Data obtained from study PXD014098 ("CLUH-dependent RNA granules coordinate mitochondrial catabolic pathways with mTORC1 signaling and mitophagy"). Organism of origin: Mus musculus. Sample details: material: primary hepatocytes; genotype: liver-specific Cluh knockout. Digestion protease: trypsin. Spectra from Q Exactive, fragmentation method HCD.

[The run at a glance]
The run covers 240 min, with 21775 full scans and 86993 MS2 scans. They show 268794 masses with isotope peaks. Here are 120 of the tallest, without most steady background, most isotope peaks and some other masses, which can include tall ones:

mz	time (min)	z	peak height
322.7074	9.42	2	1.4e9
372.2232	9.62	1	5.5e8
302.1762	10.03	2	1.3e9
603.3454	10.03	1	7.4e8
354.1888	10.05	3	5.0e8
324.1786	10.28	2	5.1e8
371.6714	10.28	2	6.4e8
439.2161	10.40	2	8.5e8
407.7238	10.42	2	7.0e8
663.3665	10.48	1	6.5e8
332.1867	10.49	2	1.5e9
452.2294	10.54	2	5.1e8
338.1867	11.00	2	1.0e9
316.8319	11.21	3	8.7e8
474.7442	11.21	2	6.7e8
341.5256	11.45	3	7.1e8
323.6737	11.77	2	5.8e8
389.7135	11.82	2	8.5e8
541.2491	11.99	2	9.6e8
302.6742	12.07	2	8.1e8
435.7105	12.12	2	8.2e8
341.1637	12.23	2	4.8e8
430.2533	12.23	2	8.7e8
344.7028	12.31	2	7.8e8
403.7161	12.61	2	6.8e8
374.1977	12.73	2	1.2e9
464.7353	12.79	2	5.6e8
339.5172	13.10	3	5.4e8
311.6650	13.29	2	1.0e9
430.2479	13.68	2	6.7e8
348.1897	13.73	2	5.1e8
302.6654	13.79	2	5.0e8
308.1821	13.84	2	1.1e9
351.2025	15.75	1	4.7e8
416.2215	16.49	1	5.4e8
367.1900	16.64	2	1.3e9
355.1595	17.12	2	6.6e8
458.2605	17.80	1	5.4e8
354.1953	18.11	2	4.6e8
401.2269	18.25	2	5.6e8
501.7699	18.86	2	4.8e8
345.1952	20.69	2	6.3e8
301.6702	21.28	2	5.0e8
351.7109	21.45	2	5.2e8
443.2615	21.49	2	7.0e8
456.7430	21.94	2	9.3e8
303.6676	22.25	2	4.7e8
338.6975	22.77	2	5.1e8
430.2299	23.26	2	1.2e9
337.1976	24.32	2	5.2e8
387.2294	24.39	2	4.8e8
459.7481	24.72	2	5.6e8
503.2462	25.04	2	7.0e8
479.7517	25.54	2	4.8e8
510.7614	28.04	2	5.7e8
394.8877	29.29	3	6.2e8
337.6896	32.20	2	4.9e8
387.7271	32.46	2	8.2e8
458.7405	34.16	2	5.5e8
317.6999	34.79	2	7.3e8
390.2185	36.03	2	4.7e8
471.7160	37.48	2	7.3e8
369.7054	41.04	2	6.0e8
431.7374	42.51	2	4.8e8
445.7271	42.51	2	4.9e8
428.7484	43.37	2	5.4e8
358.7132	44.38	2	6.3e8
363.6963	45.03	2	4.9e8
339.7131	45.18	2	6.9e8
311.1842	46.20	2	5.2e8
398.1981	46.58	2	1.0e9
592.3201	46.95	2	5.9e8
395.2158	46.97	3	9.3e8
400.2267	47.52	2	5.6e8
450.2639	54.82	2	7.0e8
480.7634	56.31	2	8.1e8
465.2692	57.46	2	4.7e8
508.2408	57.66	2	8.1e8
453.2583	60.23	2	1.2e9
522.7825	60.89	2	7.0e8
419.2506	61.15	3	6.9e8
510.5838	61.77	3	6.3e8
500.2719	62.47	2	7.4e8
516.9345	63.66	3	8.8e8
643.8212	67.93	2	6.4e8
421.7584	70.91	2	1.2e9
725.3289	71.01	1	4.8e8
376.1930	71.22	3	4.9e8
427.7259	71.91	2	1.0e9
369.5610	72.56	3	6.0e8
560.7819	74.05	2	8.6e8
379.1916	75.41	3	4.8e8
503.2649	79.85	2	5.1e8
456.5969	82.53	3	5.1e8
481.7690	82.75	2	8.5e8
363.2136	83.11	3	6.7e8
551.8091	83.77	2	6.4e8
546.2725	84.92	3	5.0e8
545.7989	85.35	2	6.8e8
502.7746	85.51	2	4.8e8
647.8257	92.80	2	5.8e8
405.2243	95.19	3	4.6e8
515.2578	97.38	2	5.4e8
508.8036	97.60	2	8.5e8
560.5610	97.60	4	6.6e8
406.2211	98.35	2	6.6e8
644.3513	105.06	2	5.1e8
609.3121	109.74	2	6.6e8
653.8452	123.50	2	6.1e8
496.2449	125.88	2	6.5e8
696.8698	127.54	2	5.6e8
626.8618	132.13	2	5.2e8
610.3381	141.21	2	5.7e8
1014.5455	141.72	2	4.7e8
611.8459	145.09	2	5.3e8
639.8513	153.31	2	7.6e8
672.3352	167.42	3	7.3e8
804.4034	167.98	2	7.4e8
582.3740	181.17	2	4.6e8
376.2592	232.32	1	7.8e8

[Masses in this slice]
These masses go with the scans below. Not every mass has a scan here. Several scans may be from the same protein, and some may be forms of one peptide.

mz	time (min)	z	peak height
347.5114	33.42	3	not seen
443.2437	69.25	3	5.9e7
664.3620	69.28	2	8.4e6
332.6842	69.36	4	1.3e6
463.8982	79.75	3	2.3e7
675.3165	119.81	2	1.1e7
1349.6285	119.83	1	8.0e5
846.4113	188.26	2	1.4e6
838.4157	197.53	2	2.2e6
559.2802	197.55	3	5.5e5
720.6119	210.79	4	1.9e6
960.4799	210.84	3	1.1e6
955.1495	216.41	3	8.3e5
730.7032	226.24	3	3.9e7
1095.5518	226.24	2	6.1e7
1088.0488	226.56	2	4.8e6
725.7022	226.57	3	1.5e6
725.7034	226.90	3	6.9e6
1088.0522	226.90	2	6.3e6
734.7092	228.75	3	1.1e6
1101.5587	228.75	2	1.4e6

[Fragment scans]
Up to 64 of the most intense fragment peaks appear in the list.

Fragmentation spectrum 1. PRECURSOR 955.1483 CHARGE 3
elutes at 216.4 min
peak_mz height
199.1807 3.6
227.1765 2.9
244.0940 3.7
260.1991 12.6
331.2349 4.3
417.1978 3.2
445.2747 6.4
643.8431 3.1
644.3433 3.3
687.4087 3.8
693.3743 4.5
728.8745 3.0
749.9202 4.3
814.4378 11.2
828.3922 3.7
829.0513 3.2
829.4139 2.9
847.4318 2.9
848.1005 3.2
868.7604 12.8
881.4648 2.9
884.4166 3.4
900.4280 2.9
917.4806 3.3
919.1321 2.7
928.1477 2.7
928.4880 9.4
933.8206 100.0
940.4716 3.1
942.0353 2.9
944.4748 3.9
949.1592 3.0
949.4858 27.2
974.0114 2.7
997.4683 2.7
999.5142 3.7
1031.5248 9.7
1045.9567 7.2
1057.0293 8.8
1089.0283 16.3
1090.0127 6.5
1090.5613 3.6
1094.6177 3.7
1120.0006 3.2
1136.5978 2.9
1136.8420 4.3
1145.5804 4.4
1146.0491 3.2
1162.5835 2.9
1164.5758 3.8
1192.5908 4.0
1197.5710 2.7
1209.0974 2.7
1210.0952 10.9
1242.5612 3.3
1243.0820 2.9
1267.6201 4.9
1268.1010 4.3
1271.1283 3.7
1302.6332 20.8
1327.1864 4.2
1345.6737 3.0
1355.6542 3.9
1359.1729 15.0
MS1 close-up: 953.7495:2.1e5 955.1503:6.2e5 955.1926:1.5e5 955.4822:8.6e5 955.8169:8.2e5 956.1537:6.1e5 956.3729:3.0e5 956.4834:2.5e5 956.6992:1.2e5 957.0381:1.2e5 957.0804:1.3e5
ID: RMETRGAGVTLNVLEM(+15.99)TADDLENALK
Posterior probability: 99%
From: UDP-glucuronosyltransferase 1A1 (Ugt1a1, Q63886) (or a close relative)
Fragment matches: 260.1991 (y2), 331.2349 (y3), 445.2747 (y4), 687.4087 (y6), 917.4806 (y8), 417.1978 (b3), 643.8431 (b12 2+), 693.3743 (b13 2+), 749.9202 (b14 2+), 814.4378 (b15 2+), 974.0114 (b18 2+), 1031.5248 (b19 2+), 1089.0283 (b20 2+), 1145.5804 (b21 2+), 1210.0952 (b22 2+), 1302.6332 (b24 2+), 1359.1729 (b25 2+), 900.4280 (y8-NH3), 944.4748 (y17-H2O 2+), 1345.6737 (y25-NH3 2+), 940.4716 (b9-H2O), 933.8206 (precursor-CH4SO 3+), 949.1592 (precursor-H2O 3+), 949.4858 (precursor-NH3 3+), 244.0940 (internal EN), 644.3433 (b12 2+ iso1)

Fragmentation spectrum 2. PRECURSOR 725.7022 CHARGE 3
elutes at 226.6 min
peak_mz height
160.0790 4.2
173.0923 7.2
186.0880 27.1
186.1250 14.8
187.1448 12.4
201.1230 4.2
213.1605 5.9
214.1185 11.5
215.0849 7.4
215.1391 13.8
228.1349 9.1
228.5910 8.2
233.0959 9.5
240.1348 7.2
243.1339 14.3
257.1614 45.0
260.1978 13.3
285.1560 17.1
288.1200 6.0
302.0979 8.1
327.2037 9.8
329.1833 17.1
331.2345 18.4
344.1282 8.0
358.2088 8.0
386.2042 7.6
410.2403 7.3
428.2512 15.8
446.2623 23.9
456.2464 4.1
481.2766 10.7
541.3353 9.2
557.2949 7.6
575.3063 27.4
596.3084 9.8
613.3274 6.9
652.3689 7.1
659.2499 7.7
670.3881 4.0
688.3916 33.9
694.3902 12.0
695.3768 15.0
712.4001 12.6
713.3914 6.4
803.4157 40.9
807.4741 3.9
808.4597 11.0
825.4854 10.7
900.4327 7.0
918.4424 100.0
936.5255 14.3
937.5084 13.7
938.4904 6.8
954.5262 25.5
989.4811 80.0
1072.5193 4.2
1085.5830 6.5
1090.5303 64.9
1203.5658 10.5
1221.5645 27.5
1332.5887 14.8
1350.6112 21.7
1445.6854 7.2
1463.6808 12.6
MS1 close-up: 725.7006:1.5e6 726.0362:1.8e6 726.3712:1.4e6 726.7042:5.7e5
ID: GAGVTLNVLEMTADDLEN(+0.98)ALK
Posterior probability: 99%
From: UDP-glucuronosyltransferase 1A1 (Ugt1a1, Q63886) (or a close relative)
Fragment matches: 260.1978 (y2), 331.2345 (y3), 446.2623 (y4), 575.3063 (y5), 688.3916 (y6), 803.4157 (y7), 918.4424 (y8), 989.4811 (y9), 1090.5303 (y10), 1221.5645 (y11), 1350.6112 (y12), 186.0880 (b3), 285.1560 (b4), 386.2042 (b5), 613.3274 (b7), 712.4001 (b8), 825.4854 (b9), 954.5262 (b10), 428.2512 (y4-H2O), 557.2949 (y5-H2O), 900.4327 (y8-H2O), 1072.5193 (y10-H2O), 1203.5658 (y11-H2O), 1445.6854 (y13-H2O), 481.2766 (b6-H2O), 596.3084 (b7-NH3), 694.3902 (b8-H2O), 695.3768 (b8-NH3), 807.4741 (b9-H2O), 808.4597 (b9-NH3), 936.5255 (b10-H2O), 937.5084 (b10-NH3), 257.1614 (a4), 358.2088 (a5), 173.0923 (internal TA), 186.1250 (internal NV-CO), 187.1448 (internal TL-CO), 201.1230 (internal VT), 213.1605 (internal VL), 214.1185 (internal NV), 215.0849 (internal MT-H2O), 215.1391 (internal TL), 228.1349 (internal LN), 233.0959 (internal MT), 243.1339 (internal LE), 288.1200 (internal TAD), 302.0979 (internal ADD), 327.2037 (internal LNV), 329.1833 (internal TLN), 456.2464 (internal NVLE)

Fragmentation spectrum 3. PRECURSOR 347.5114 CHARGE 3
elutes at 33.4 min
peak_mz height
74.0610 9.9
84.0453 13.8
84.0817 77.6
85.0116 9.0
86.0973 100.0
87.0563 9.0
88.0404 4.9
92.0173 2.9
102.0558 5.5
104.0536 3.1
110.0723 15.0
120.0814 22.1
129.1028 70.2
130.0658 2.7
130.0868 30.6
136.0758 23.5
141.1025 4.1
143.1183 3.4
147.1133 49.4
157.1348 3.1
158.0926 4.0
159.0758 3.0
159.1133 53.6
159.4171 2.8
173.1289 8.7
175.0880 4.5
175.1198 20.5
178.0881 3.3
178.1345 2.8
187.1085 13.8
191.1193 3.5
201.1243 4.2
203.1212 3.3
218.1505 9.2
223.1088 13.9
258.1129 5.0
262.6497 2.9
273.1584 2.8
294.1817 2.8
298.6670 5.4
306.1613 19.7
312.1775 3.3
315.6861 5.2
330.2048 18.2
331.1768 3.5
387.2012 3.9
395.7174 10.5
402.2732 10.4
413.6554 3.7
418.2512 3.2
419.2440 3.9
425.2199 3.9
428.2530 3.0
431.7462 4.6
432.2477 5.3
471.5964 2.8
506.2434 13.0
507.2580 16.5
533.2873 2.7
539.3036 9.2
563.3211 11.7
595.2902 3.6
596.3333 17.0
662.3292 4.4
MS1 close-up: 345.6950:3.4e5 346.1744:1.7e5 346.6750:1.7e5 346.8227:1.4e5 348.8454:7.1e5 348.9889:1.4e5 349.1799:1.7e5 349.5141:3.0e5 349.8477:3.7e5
ID: SYKENIMR
Posterior probability: 95%
From: UDP-glucuronosyltransferase 1A1 (Ugt1a1, Q63886) (or a close relative)
Fragment matches: 175.1198 (y1), 306.1613 (y2), 419.2440 (y3), 533.2873 (y4), 662.3292 (y5), 395.7174 (y6 2+), 158.0926 (y1-NH3), 387.2012 (y6-NH3 2+), 223.1088 (a2), 84.0453 (immonium E-H2O), 84.0817 (immonium K-NH3), 86.0973 (immonium L/I), 87.0563 (immonium N), 102.0558 (immonium E), 104.0536 (immonium M), 136.0758 (immonium Y)

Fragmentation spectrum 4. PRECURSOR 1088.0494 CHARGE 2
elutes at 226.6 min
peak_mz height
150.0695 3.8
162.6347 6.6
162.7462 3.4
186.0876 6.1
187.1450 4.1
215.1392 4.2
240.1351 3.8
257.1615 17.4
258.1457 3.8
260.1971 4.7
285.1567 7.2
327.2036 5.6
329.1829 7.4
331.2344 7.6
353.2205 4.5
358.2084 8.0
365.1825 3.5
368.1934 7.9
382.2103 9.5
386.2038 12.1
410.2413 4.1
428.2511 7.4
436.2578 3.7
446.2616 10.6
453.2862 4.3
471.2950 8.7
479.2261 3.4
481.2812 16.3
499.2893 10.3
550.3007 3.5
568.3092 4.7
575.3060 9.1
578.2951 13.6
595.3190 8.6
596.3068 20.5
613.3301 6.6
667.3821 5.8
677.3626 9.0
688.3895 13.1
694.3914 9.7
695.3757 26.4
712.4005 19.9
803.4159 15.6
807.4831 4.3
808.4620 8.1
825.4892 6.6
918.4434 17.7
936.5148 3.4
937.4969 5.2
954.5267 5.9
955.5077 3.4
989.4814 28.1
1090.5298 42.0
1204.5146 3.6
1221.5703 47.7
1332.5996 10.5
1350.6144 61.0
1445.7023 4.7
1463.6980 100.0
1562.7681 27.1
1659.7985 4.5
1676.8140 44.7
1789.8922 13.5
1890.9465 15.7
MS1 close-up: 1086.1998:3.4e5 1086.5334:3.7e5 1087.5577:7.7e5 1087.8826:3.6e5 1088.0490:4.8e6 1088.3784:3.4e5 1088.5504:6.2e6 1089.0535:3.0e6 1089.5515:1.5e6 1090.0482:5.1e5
Same neutral mass as scan 2, in a different charge state and at about the same time. Shared peaks include scan 2's y5, y6, y7, y8, y9, y10, y11 and y12.
ID: GAGVTLNVLEMTADDLEN(+0.98)ALK
Posterior probability: 99%
From: UDP-glucuronosyltransferase 1A1 (Ugt1a1, Q63886) (or a close relative)
Fragment matches: 260.1971 (y2), 331.2344 (y3), 446.2616 (y4), 575.3060 (y5), 688.3895 (y6), 803.4159 (y7), 918.4434 (y8), 989.4814 (y9), 1090.5298 (y10), 1221.5703 (y11), 1350.6144 (y12), 1463.6980 (y13), 1562.7681 (y14), 1676.8140 (y15), 1789.8922 (y16), 1890.9465 (y17), 186.0876 (b3), 285.1567 (b4), 386.2038 (b5), 499.2893 (b6), 613.3301 (b7), 712.4005 (b8), 825.4892 (b9), 954.5267 (b10), 428.2511 (y4-H2O), 1332.5996 (y12-H2O), 368.1934 (b5-H2O), 481.2812 (b6-H2O), 595.3190 (b7-H2O), 596.3068 (b7-NH3), 694.3914 (b8-H2O), 695.3757 (b8-NH3), 808.4620 (b9-NH3), 936.5148 (b10-H2O), 937.4969 (b10-NH3), 257.1615 (a4), 358.2084 (a5), 471.2950 (a6), 187.1450 (internal TL-CO), 215.1392 (internal TL), 240.1351 (internal GVT-H2O), 258.1457 (internal GVT), 327.2036 (internal LNV), 329.1829 (internal TLN)

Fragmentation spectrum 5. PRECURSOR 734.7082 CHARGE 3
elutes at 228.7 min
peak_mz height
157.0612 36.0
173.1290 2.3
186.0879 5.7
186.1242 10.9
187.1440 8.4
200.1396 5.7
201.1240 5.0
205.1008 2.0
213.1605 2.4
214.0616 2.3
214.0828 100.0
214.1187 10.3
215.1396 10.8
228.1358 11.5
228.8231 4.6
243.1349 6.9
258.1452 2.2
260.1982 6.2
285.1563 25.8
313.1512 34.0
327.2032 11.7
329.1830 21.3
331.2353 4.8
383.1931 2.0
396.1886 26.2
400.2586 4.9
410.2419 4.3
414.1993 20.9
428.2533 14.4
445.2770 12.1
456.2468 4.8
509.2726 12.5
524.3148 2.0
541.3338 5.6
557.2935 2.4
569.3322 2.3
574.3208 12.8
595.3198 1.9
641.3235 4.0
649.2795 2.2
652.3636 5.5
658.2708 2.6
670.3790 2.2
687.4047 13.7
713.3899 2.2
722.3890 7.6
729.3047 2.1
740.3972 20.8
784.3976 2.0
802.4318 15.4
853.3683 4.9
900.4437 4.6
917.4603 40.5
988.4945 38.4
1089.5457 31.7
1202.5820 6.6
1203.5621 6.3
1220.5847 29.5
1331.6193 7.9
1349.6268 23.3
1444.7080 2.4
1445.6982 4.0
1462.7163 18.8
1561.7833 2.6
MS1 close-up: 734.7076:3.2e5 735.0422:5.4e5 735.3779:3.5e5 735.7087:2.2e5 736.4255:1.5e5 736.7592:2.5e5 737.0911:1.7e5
Relative to scan 1, the neutral mass is about 661.32 Da lighter. The peaks in common include that scan's y2, y3, y4, y6 and y8.
ID: (+27.99)-GAGVTLNVLEMTADDLENALK
Posterior probability: 90%
From: UDP-glucuronosyltransferase 1A1 (Ugt1a1, Q63886) (or a close relative)
Fragment matches: 260.1982 (y2), 331.2353 (y3), 445.2770 (y4), 574.3208 (y5), 687.4047 (y6), 802.4318 (y7), 917.4603 (y8), 988.4945 (y9), 1089.5457 (y10), 1220.5847 (y11), 1349.6268 (y12), 1462.7163 (y13), 1561.7833 (y14), 157.0612 (b2), 214.0828 (b3), 313.1512 (b4), 414.1993 (b5), 641.3235 (b7), 740.3972 (b8), 428.2533 (y4-NH3), 557.2935 (y5-NH3), 670.3790 (y6-NH3), 1202.5820 (y11-H2O), 1203.5621 (y11-NH3), 1331.6193 (y12-H2O), 1444.7080 (y13-H2O), 1445.6982 (y13-NH3), 396.1886 (b5-H2O), 509.2726 (b6-H2O), 722.3890 (b8-H2O), 186.0879 (a3), 285.1563 (a4), 173.1290 (internal VT-CO), 186.1242 (internal NV-CO), 187.1440 (internal TL-CO), 200.1396 (internal LN-CO), 201.1240 (internal VT), 213.1605 (internal VL), 214.1187 (internal NV), 215.1396 (internal TL), 228.1358 (internal LN), 243.1349 (internal LE), 258.1452 (internal GVT), 327.2032 (internal LNV), 329.1830 (internal TLN), 456.2468 (internal NVLE)

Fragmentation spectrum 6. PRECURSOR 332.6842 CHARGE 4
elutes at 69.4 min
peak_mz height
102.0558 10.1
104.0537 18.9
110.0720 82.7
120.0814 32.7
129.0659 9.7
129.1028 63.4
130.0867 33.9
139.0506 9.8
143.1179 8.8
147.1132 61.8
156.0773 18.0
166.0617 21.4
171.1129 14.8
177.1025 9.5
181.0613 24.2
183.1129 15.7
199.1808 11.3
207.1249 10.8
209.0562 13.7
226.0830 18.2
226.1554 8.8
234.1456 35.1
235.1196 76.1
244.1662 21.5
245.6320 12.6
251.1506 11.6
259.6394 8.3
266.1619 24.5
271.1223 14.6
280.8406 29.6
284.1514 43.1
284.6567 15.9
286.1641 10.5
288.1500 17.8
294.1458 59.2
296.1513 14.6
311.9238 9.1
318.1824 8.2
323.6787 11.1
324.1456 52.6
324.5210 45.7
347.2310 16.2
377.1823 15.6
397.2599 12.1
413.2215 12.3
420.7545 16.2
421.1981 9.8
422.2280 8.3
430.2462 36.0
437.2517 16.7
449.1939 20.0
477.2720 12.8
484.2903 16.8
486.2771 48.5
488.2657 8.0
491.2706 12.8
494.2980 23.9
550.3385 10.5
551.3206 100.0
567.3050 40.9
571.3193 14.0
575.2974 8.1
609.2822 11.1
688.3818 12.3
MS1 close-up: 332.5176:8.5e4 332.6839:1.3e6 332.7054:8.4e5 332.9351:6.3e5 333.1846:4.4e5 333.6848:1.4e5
ID: ENIMRLSSLHK
Posterior probability: 99%
From: UDP-glucuronosyltransferase 1A1 (Ugt1a1, Q63886) (or a close relative)
Fragment matches: 147.1132 (y1), 397.2599 (y3), 484.2903 (y4), 571.3193 (y5), 286.1641 (y5 2+), 420.7545 (y7 2+), 280.8406 (y7 3+), 486.2771 (y8 2+), 324.5210 (y8 3+), 129.1028 (y1-H2O), 130.0867 (y1-NH3), 266.1619 (y2-H2O), 477.2720 (y8-H2O 2+), 226.0830 (b2-H2O), 102.0558 (a1), 488.2657 (internal MRLS), 104.0537 (immonium M), 110.0720 (immonium H)

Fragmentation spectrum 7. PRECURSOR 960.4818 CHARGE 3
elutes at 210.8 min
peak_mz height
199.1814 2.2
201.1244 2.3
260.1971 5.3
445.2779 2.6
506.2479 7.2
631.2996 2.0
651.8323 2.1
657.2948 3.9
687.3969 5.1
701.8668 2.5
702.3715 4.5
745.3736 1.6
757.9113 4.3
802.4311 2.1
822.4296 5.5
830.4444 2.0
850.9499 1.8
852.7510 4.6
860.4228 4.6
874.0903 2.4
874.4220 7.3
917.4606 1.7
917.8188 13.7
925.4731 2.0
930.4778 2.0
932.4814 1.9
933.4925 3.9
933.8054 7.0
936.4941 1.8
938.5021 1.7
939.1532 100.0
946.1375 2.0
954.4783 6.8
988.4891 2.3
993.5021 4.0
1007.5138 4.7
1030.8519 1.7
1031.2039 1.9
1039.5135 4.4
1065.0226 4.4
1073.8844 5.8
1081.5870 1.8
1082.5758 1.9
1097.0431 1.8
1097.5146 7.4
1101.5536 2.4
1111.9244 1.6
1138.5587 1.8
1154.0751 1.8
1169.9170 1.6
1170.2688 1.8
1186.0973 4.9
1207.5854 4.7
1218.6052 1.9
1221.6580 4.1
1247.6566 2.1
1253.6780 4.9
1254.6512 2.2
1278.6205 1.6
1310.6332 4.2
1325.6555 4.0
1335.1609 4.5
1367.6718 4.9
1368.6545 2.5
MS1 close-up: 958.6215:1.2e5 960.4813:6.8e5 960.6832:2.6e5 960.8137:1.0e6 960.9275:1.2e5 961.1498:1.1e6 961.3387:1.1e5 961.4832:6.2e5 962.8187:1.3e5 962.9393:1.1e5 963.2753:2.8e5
Relative to scan 1, the neutral mass is about 16.00 Da heavier. Shared peaks include that scan's y2, y4, y6 and y8. Shifted by that mass, divided by the ion's charge: that scan's b12 2+ to 651.8323, b14 2+ to 757.9113, b15 2+ to 822.4296, b19 2+ to 1039.5135, b24 2+ to 1310.6332.
ID: RM(+15.99)ETRGAGVTLNVLEM(+15.99)TADDLENALK
Posterior probability: 90%
From: UDP-glucuronosyltransferase 1A1 (Ugt1a1, Q63886) (or a close relative)
Fragment matches: 260.1971 (y2), 445.2779 (y4), 687.3969 (y6), 802.4311 (y7), 917.4606 (y8), 988.4891 (y9), 651.8323 (b12 2+), 757.9113 (b14 2+), 822.4296 (b15 2+), 1039.5135 (b19 2+), 1310.6332 (b24 2+), 939.1532 (precursor-CH4SO 3+), 954.4783 (precursor-H2O 3+)

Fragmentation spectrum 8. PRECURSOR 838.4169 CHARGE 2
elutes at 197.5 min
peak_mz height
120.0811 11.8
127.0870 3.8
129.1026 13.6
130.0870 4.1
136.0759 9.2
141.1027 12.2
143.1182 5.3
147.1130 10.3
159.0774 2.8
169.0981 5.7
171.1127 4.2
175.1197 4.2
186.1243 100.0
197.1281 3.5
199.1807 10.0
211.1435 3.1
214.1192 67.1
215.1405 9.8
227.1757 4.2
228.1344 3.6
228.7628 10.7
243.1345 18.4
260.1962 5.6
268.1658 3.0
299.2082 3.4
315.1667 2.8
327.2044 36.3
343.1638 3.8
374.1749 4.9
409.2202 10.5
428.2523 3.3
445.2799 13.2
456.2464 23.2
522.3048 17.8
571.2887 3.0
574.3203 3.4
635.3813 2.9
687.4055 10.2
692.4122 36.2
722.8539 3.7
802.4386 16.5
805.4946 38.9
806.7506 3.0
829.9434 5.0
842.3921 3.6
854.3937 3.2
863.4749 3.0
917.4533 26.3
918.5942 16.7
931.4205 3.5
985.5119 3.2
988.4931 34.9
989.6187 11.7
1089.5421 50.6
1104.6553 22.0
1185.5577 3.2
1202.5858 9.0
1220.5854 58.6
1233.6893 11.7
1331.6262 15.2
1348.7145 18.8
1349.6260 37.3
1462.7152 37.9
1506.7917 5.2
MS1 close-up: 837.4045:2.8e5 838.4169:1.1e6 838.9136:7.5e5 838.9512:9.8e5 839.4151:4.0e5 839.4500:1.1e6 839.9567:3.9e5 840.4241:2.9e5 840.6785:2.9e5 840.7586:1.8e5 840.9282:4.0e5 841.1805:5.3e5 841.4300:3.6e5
Against scan 5, the neutral mass is about 526.28 Da lighter. Shared peaks include scan 5's y6, y7, y8, y9, y10, y11, y12 and y13. Shifted by that mass: that scan's b8 to 214.1192 (b2 here).
ID: NVLEMTADDLENALK
Posterior probability: 99%
From: UDP-glucuronosyltransferase 1A1 (Ugt1a1, Q63886) (or a close relative)
Fragment matches: 147.1130 (y1), 260.1962 (y2), 445.2799 (y4), 574.3203 (y5), 687.4055 (y6), 802.4386 (y7), 917.4533 (y8), 988.4931 (y9), 1089.5421 (y10), 1220.5854 (y11), 1349.6260 (y12), 1462.7152 (y13), 214.1192 (b2), 327.2044 (b3), 456.2464 (b4), 129.1026 (y1-H2O), 130.0870 (y1-NH3), 428.2523 (y4-NH3), 1202.5858 (y11-H2O), 1331.6262 (y12-H2O), 722.8539 (y13-H2O 2+), 186.1243 (a2), 299.2082 (a3), 215.1405 (internal LE-CO), 243.1345 (internal LE), 374.1749 (internal LEM)

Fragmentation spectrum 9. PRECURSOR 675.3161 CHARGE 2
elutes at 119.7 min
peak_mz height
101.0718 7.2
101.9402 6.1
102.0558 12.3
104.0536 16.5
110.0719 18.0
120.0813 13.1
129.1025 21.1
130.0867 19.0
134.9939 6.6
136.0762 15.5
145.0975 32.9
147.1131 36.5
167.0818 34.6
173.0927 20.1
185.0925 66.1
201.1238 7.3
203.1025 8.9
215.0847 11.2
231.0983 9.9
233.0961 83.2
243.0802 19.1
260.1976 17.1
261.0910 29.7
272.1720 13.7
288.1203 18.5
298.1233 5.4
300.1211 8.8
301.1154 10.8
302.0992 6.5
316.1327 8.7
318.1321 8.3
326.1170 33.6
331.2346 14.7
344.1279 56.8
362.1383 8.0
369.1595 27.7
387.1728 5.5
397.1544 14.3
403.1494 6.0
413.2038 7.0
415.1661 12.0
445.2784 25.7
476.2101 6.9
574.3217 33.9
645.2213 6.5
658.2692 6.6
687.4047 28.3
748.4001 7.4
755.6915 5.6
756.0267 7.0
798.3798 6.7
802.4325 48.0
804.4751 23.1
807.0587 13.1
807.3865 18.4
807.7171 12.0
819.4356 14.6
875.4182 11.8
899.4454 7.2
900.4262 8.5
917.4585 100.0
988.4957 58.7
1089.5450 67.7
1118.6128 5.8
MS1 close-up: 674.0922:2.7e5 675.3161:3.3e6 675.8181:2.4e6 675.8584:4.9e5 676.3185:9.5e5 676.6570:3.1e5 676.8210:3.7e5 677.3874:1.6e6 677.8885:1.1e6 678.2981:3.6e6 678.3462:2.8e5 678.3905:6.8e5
Against scan 8, this peptide measures about 326.20 Da lighter. The peaks in common include scan 8's y2, y4, y5, y6, y7, y8, y9 and y10.
ID: EMTADDLENALK
Posterior probability: 99%
From: UDP-glucuronosyltransferase 1A1 (Ugt1a1, Q63886) (or a close relative)
Fragment matches: 147.1131 (y1), 260.1976 (y2), 331.2346 (y3), 445.2784 (y4), 574.3217 (y5), 687.4047 (y6), 802.4325 (y7), 917.4585 (y8), 988.4957 (y9), 1089.5450 (y10), 261.0910 (b2), 362.1383 (b3), 129.1025 (y1-H2O), 130.0867 (y1-NH3), 899.4454 (y8-H2O), 900.4262 (y8-NH3), 243.0802 (b2-H2O), 344.1279 (b3-H2O), 415.1661 (b4-H2O), 645.2213 (b6-H2O), 102.0558 (a1), 233.0961 (a2), 145.0975 (internal TA-CO), 173.0927 (internal TA), 288.1203 (internal TAD), 302.0992 (internal ADD), 403.1494 (internal TADD), 104.0536 (immonium M)

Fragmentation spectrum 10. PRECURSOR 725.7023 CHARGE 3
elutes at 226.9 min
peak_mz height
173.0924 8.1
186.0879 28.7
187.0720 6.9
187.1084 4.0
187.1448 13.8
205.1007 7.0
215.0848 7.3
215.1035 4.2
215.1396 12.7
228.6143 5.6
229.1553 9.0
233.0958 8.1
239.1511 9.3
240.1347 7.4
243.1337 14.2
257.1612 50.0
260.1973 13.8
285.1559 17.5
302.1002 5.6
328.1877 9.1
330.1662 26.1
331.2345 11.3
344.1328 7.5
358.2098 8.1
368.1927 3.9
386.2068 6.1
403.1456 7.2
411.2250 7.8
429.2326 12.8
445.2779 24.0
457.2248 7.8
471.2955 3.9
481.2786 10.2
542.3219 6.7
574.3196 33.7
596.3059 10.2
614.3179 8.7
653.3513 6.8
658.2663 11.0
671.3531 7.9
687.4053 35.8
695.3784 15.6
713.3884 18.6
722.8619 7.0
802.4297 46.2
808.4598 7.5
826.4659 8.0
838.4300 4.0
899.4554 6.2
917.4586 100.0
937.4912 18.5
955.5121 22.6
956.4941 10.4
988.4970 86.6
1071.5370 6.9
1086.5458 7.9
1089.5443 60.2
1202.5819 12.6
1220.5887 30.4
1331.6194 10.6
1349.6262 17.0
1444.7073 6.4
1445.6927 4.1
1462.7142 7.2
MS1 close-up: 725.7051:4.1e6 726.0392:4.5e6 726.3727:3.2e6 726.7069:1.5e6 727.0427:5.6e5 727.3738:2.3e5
The same precursor as scan 2 and at about the same time. A modification may sit on another residue here, which would move the fragments between the two sites. Shared peaks include scan 2's b3, b4, b5, y2 and y3.
ID: GAGVTLN(+0.98)VLEMTADDLENALK
Posterior probability: 99%
From: UDP-glucuronosyltransferase 1A1 (Ugt1a1, Q63886) (or a close relative)
Fragment matches: 260.1973 (y2), 331.2345 (y3), 445.2779 (y4), 574.3196 (y5), 687.4053 (y6), 802.4297 (y7), 917.4586 (y8), 988.4970 (y9), 1089.5443 (y10), 1220.5887 (y11), 1349.6262 (y12), 1462.7142 (y13), 186.0879 (b3), 285.1559 (b4), 386.2068 (b5), 614.3179 (b7), 713.3884 (b8), 826.4659 (b9), 955.5121 (b10), 1086.5458 (b11), 899.4554 (y8-H2O), 1071.5370 (y10-H2O), 1202.5819 (y11-H2O), 1331.6194 (y12-H2O), 1444.7073 (y13-H2O), 1445.6927 (y13-NH3), 368.1927 (b5-H2O), 481.2786 (b6-H2O), 596.3059 (b7-H2O), 695.3784 (b8-H2O), 808.4598 (b9-H2O), 257.1612 (a4), 358.2098 (a5), 173.0924 (internal TA), 187.0720 (internal AD), 187.1084 (internal N(+0.98)V-CO), 187.1448 (internal TL-CO), 205.1007 (internal MT-CO), 215.0848 (internal MT-H2O), 215.1035 (internal N(+0.98)V), 215.1396 (internal TL), 233.0958 (internal MT), 243.1337 (internal LE), 302.1002 (internal ADD), 328.1877 (internal LN(+0.98)V), 330.1662 (internal TLN(+0.98)), 403.1456 (internal TADD), 429.2326 (internal VTLN(+0.98))

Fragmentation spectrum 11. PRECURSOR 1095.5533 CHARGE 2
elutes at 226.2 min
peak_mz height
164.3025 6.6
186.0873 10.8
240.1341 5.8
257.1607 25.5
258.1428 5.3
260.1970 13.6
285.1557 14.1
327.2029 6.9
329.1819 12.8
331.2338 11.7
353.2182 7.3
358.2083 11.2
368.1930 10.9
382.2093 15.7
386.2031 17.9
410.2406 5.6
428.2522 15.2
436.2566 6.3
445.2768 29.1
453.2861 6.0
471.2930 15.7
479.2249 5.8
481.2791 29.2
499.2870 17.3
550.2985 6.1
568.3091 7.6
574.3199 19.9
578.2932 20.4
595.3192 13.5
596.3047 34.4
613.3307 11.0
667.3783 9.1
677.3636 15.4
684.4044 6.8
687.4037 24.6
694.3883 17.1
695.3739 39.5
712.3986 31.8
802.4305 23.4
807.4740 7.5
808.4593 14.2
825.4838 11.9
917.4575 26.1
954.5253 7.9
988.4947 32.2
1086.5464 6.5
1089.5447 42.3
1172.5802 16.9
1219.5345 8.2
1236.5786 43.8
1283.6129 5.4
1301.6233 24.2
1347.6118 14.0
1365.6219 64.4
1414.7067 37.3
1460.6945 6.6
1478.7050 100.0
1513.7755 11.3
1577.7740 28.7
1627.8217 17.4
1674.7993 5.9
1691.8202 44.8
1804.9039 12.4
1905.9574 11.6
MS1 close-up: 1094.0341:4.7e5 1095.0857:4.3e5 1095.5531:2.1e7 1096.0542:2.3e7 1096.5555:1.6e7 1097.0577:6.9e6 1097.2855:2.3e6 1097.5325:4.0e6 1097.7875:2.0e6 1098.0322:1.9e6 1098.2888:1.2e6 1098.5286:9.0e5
Against scan 1, the neutral mass is about 673.33 Da lighter. The peaks in common include scan 1's y2, y3, y4 and y6.
ID: GAGVTLNVLEM(+15.99)TADDLENALK
Posterior probability: 99%
From: UDP-glucuronosyltransferase 1A1 (Ugt1a1, Q63886) (or a close relative)
Fragment matches: 260.1970 (y2), 331.2338 (y3), 445.2768 (y4), 574.3199 (y5), 687.4037 (y6), 802.4305 (y7), 917.4575 (y8), 988.4947 (y9), 1089.5447 (y10), 1236.5786 (y11), 1365.6219 (y12), 1478.7050 (y13), 1577.7740 (y14), 1691.8202 (y15), 1804.9039 (y16), 1905.9574 (y17), 186.0873 (b3), 285.1557 (b4), 386.2031 (b5), 499.2870 (b6), 613.3307 (b7), 712.3986 (b8), 825.4838 (b9), 954.5253 (b10), 428.2522 (y4-NH3), 1172.5802 (y11-CH4SO), 1301.6233 (y12-CH4SO), 1347.6118 (y12-H2O), 1414.7067 (y13-CH4SO), 1460.6945 (y13-H2O), 1513.7755 (y14-CH4SO), 1627.8217 (y15-CH4SO), 1674.7993 (y15-NH3), 368.1930 (b5-H2O), 481.2791 (b6-H2O), 595.3192 (b7-H2O), 596.3047 (b7-NH3), 694.3883 (b8-H2O), 695.3739 (b8-NH3), 807.4740 (b9-H2O), 808.4593 (b9-NH3), 257.1607 (a4), 358.2083 (a5), 471.2930 (a6), 684.4044 (a8), 1086.5464 (precursor-H2O 2+), 240.1341 (internal GVT-H2O), 258.1428 (internal GVT), 327.2029 (internal LNV), 329.1819 (internal TLN)

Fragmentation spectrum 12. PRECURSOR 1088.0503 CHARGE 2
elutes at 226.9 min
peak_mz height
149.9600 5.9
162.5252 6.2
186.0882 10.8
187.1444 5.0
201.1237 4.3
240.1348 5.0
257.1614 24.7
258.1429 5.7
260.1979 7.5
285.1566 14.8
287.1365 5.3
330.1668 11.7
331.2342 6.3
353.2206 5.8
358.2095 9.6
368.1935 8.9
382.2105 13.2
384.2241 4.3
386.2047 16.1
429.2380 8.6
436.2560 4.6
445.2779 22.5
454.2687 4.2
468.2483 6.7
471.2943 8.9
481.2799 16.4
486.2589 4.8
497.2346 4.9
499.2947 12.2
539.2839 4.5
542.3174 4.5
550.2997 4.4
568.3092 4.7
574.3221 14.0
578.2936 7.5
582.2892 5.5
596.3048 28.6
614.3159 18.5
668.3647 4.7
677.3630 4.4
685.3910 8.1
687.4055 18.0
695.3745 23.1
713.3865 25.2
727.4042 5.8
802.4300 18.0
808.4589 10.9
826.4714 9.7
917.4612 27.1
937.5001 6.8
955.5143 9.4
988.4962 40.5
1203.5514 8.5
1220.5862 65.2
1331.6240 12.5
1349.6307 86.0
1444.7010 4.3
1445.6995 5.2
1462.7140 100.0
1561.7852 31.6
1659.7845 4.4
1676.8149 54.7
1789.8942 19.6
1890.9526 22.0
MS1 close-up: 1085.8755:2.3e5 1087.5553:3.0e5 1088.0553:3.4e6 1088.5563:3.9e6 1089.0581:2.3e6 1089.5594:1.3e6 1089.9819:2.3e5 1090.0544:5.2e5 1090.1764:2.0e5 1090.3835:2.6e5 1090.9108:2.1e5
The same neutral mass as scan 10, at another charge and at about the same time. Recurring here: scan 10's y5, y6, y7, y8, y9, y11, y12 and y13.
ID: GAGVTLN(+0.98)VLEMTADDLENALK
Posterior probability: 99%
From: UDP-glucuronosyltransferase 1A1 (Ugt1a1, Q63886) (or a close relative)
Fragment matches: 260.1979 (y2), 331.2342 (y3), 445.2779 (y4), 574.3221 (y5), 687.4055 (y6), 802.4300 (y7), 917.4612 (y8), 988.4962 (y9), 1220.5862 (y11), 1349.6307 (y12), 1462.7140 (y13), 1561.7852 (y14), 1676.8149 (y15), 1789.8942 (y16), 1890.9526 (y17), 186.0882 (b3), 285.1566 (b4), 386.2047 (b5), 499.2947 (b6), 614.3159 (b7), 713.3865 (b8), 826.4714 (b9), 955.5143 (b10), 1203.5514 (y11-NH3), 1331.6240 (y12-H2O), 1444.7010 (y13-H2O), 1445.6995 (y13-NH3), 1659.7845 (y15-NH3), 368.1935 (b5-H2O), 481.2799 (b6-H2O), 596.3048 (b7-H2O), 695.3745 (b8-H2O), 808.4589 (b9-H2O), 937.5001 (b10-H2O), 257.1614 (a4), 358.2095 (a5), 471.2943 (a6), 685.3910 (a8), 201.1237 (internal VT), 330.1668 (internal TLN(+0.98)), 429.2380 (internal VTLN(+0.98))

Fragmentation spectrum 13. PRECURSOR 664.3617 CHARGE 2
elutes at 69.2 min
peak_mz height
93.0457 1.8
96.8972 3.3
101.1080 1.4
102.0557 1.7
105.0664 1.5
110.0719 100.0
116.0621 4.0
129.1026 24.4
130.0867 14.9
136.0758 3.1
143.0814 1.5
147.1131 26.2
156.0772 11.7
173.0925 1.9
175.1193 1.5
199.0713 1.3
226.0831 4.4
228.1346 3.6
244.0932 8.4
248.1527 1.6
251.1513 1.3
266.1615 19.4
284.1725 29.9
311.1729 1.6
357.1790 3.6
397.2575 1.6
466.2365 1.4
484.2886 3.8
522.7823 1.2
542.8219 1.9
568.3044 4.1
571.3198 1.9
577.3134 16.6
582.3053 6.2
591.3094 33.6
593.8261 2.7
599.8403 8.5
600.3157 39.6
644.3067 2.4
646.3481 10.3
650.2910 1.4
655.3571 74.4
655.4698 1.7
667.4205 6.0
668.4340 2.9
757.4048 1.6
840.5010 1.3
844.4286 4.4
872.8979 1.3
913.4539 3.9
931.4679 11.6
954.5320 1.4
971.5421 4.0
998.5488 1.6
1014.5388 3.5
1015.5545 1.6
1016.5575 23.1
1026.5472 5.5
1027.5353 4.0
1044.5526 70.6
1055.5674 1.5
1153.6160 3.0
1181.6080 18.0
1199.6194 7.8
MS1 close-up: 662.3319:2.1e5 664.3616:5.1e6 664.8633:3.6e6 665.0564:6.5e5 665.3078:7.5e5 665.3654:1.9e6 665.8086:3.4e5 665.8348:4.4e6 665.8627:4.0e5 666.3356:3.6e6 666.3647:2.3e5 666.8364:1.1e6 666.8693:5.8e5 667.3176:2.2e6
Same neutral mass as scan 6, at another charge and at about the same time. Recurring here: scan 6's y1, y3, y4 and y5.
ID: ENIMRLSSLHK
Posterior probability: 99%
From: UDP-glucuronosyltransferase 1A1 (Ugt1a1, Q63886) (or a close relative)
Fragment matches: 147.1131 (y1), 284.1725 (y2), 397.2575 (y3), 484.2886 (y4), 571.3198 (y5), 840.5010 (y7), 971.5421 (y8), 542.8219 (y9 2+), 599.8403 (y10 2+), 244.0932 (b2), 357.1790 (b3), 757.4048 (b6), 844.4286 (b7), 931.4679 (b8), 466.2365 (b8 2+), 1044.5526 (b9), 522.7823 (b9 2+), 1181.6080 (b10), 591.3094 (b10 2+), 129.1026 (y1-H2O), 130.0867 (y1-NH3), 266.1615 (y2-H2O), 954.5320 (y8-NH3), 226.0831 (b2-H2O), 913.4539 (b8-H2O), 1026.5472 (b9-H2O), 1027.5353 (b9-NH3), 582.3053 (b10-H2O 2+), 102.0557 (a1), 1016.5575 (a9), 1153.6160 (a10), 655.3571 (precursor-H2O 2+), 228.1346 (internal NI), 251.1513 (internal LH), 101.1080 (immonium K), 110.0719 (immonium H)

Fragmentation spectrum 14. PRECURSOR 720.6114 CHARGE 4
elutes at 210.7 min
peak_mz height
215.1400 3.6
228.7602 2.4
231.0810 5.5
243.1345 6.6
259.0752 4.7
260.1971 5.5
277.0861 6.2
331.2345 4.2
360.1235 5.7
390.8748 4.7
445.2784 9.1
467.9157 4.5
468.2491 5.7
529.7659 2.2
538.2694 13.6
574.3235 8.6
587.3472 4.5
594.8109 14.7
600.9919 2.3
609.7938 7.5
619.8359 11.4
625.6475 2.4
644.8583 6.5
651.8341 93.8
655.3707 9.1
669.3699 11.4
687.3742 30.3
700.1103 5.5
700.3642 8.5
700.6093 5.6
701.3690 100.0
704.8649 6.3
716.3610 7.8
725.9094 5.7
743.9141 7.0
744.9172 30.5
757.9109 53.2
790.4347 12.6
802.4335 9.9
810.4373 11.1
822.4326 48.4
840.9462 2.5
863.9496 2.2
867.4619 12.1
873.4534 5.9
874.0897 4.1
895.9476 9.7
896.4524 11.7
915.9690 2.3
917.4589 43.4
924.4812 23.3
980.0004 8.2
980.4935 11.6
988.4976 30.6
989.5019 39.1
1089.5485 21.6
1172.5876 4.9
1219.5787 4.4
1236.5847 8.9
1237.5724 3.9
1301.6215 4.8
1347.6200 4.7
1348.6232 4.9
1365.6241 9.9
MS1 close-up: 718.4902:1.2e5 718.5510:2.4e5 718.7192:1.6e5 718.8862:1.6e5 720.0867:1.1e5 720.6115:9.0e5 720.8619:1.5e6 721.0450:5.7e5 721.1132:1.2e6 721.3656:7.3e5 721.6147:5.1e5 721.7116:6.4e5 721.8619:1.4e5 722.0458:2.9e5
Same neutral mass as scan 7, at another charge and at about the same time. Shared peaks include scan 7's b12 2+, b14 2+, b15 2+, y2, y4, y7, y8 and y9.
ID: RM(+15.99)ETRGAGVTLNVLEM(+15.99)TADDLENALK
Posterior probability: 99%
From: UDP-glucuronosyltransferase 1A1 (Ugt1a1, Q63886) (or a close relative)
Fragment matches: 260.1971 (y2), 331.2345 (y3), 445.2784 (y4), 574.3235 (y5), 802.4335 (y7), 917.4589 (y8), 988.4976 (y9), 1089.5485 (y10), 1236.5847 (y11), 1365.6241 (y12), 538.2694 (b10 2+), 594.8109 (b11 2+), 651.8341 (b12 2+), 701.3690 (b13 2+), 467.9157 (b13 3+), 757.9109 (b14 2+), 822.4326 (b15 2+), 895.9476 (b16 2+), 874.0897 (b24 3+), 1172.5876 (y11-CH4SO), 609.7938 (y11-H2O 2+), 1347.6200 (y12-H2O), 1301.6215 (b24-H2O 2+), 716.3610 (precursor-NH3 4+), 215.1400 (internal TL), 243.1345 (internal LE), 259.0752 (internal M(+15.99)E-H2O), 277.0861 (internal M(+15.99)E), 468.2491 (b13 3+ iso1), 896.4524 (b16 2+ iso1), 1348.6232 (y12-H2O iso1)

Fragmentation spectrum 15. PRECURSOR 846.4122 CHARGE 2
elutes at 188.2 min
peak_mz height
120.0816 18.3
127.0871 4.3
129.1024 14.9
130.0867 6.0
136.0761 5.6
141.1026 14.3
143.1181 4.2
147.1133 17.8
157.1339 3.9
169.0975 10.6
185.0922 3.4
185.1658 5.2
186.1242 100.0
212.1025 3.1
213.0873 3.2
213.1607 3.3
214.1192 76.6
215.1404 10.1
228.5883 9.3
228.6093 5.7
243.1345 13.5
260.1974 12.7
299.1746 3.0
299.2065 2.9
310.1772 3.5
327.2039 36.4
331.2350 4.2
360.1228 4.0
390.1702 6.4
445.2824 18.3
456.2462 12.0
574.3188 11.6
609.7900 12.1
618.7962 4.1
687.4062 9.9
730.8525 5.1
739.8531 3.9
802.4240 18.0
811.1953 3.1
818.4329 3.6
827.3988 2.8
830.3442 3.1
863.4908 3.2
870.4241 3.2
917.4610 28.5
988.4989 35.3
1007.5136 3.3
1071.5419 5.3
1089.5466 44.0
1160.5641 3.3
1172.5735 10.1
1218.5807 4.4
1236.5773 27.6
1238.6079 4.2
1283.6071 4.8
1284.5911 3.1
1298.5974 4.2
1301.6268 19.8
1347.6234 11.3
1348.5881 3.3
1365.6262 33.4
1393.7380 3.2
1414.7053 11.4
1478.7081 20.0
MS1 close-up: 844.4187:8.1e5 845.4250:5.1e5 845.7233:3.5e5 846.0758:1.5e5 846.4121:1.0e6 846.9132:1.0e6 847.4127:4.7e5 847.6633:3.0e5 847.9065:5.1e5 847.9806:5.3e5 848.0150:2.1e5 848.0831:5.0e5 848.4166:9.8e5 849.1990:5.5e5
Against scan 8, the neutral mass is about 15.99 Da heavier. Recurring here: that scan's y1, y2, y4, y5, y6, y8, y9 and y10. Moved by the same mass: that scan's y11 to 1236.5773, y12 to 1365.6262, y13 to 1478.7081.
ID: NVLEM(+15.99)TADDLENALK
Posterior probability: 99%
From: UDP-glucuronosyltransferase 1A1 (Ugt1a1, Q63886) (or a close relative)
Fragment matches: 147.1133 (y1), 260.1974 (y2), 331.2350 (y3), 445.2824 (y4), 574.3188 (y5), 687.4062 (y6), 917.4610 (y8), 988.4989 (y9), 1089.5466 (y10), 1236.5773 (y11), 618.7962 (y11 2+), 1365.6262 (y12), 1478.7081 (y13), 739.8531 (y13 2+), 214.1192 (b2), 327.2039 (b3), 456.2462 (b4), 129.1024 (y1-H2O), 130.0867 (y1-NH3), 1071.5419 (y10-H2O), 1218.5807 (y11-H2O), 609.7900 (y11-H2O 2+), 1301.6268 (y12-CH4SO), 1347.6234 (y12-H2O), 1348.5881 (y12-NH3), 1414.7053 (y13-CH4SO), 730.8525 (y13-H2O 2+), 310.1772 (b3-NH3), 186.1242 (a2), 299.2065 (a3), 185.1658 (internal VL-CO), 213.1607 (internal VL), 215.1404 (internal LE-CO), 243.1345 (internal LE), 299.1746 (internal NAL), 390.1702 (internal LEM(+15.99))

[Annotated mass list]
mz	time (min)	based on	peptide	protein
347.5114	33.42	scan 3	SYKENIMR	Ugt1a1 (or a close relative)
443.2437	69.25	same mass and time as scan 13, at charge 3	ENIMRLSSLHK	Ugt1a1 (or a close relative)
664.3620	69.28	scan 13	ENIMRLSSLHK	Ugt1a1 (or a close relative)
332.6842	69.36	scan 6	ENIMRLSSLHK	Ugt1a1 (or a close relative)
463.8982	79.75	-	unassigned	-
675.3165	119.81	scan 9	EMTADDLENALK	Ugt1a1 (or a close relative)
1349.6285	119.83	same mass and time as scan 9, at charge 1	EMTADDLENALK	Ugt1a1 (or a close relative)
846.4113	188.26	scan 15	NVLEM(+15.99)TADDLENALK	Ugt1a1 (or a close relative)
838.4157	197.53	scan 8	NVLEMTADDLENALK	Ugt1a1 (or a close relative)
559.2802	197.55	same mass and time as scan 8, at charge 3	NVLEMTADDLENALK	Ugt1a1 (or a close relative)
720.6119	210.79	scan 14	RM(+15.99)ETRGAGVTLNVLEM(+15.99)TADDLENALK	Ugt1a1 (or a close relative)
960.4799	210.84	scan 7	RM(+15.99)ETRGAGVTLNVLEM(+15.99)TADDLENALK	Ugt1a1 (or a close relative)
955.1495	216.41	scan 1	RMETRGAGVTLNVLEM(+15.99)TADDLENALK	Ugt1a1 (or a close relative)
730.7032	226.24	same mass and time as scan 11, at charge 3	GAGVTLNVLEM(+15.99)TADDLENALK	Ugt1a1 (or a close relative)
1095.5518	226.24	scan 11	GAGVTLNVLEM(+15.99)TADDLENALK	Ugt1a1 (or a close relative)
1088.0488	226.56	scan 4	GAGVTLNVLEMTADDLEN(+0.98)ALK	Ugt1a1 (or a close relative)
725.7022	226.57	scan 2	GAGVTLNVLEMTADDLEN(+0.98)ALK	Ugt1a1 (or a close relative)
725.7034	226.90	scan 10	GAGVTLN(+0.98)VLEMTADDLENALK	Ugt1a1 (or a close relative)
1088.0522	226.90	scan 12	GAGVTLN(+0.98)VLEMTADDLENALK	Ugt1a1 (or a close relative)
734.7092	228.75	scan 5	(+27.99)-GAGVTLNVLEMTADDLENALK	Ugt1a1 (or a close relative)
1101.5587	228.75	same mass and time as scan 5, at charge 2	(+27.99)-GAGVTLNVLEMTADDLENALK	Ugt1a1 (or a close relative)

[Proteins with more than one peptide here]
- Scans 1, 2, 3, 4, 5, 6, 7, 8, 9, 10, 11, 12, 13, 14 and 15: 6 peptides of UDP-glucuronosyltransferase 1A1 (Ugt1a1, Q63886). These scans cover residues 405-430 and 437-450 of its 535 residues. Each could also come from a close relative.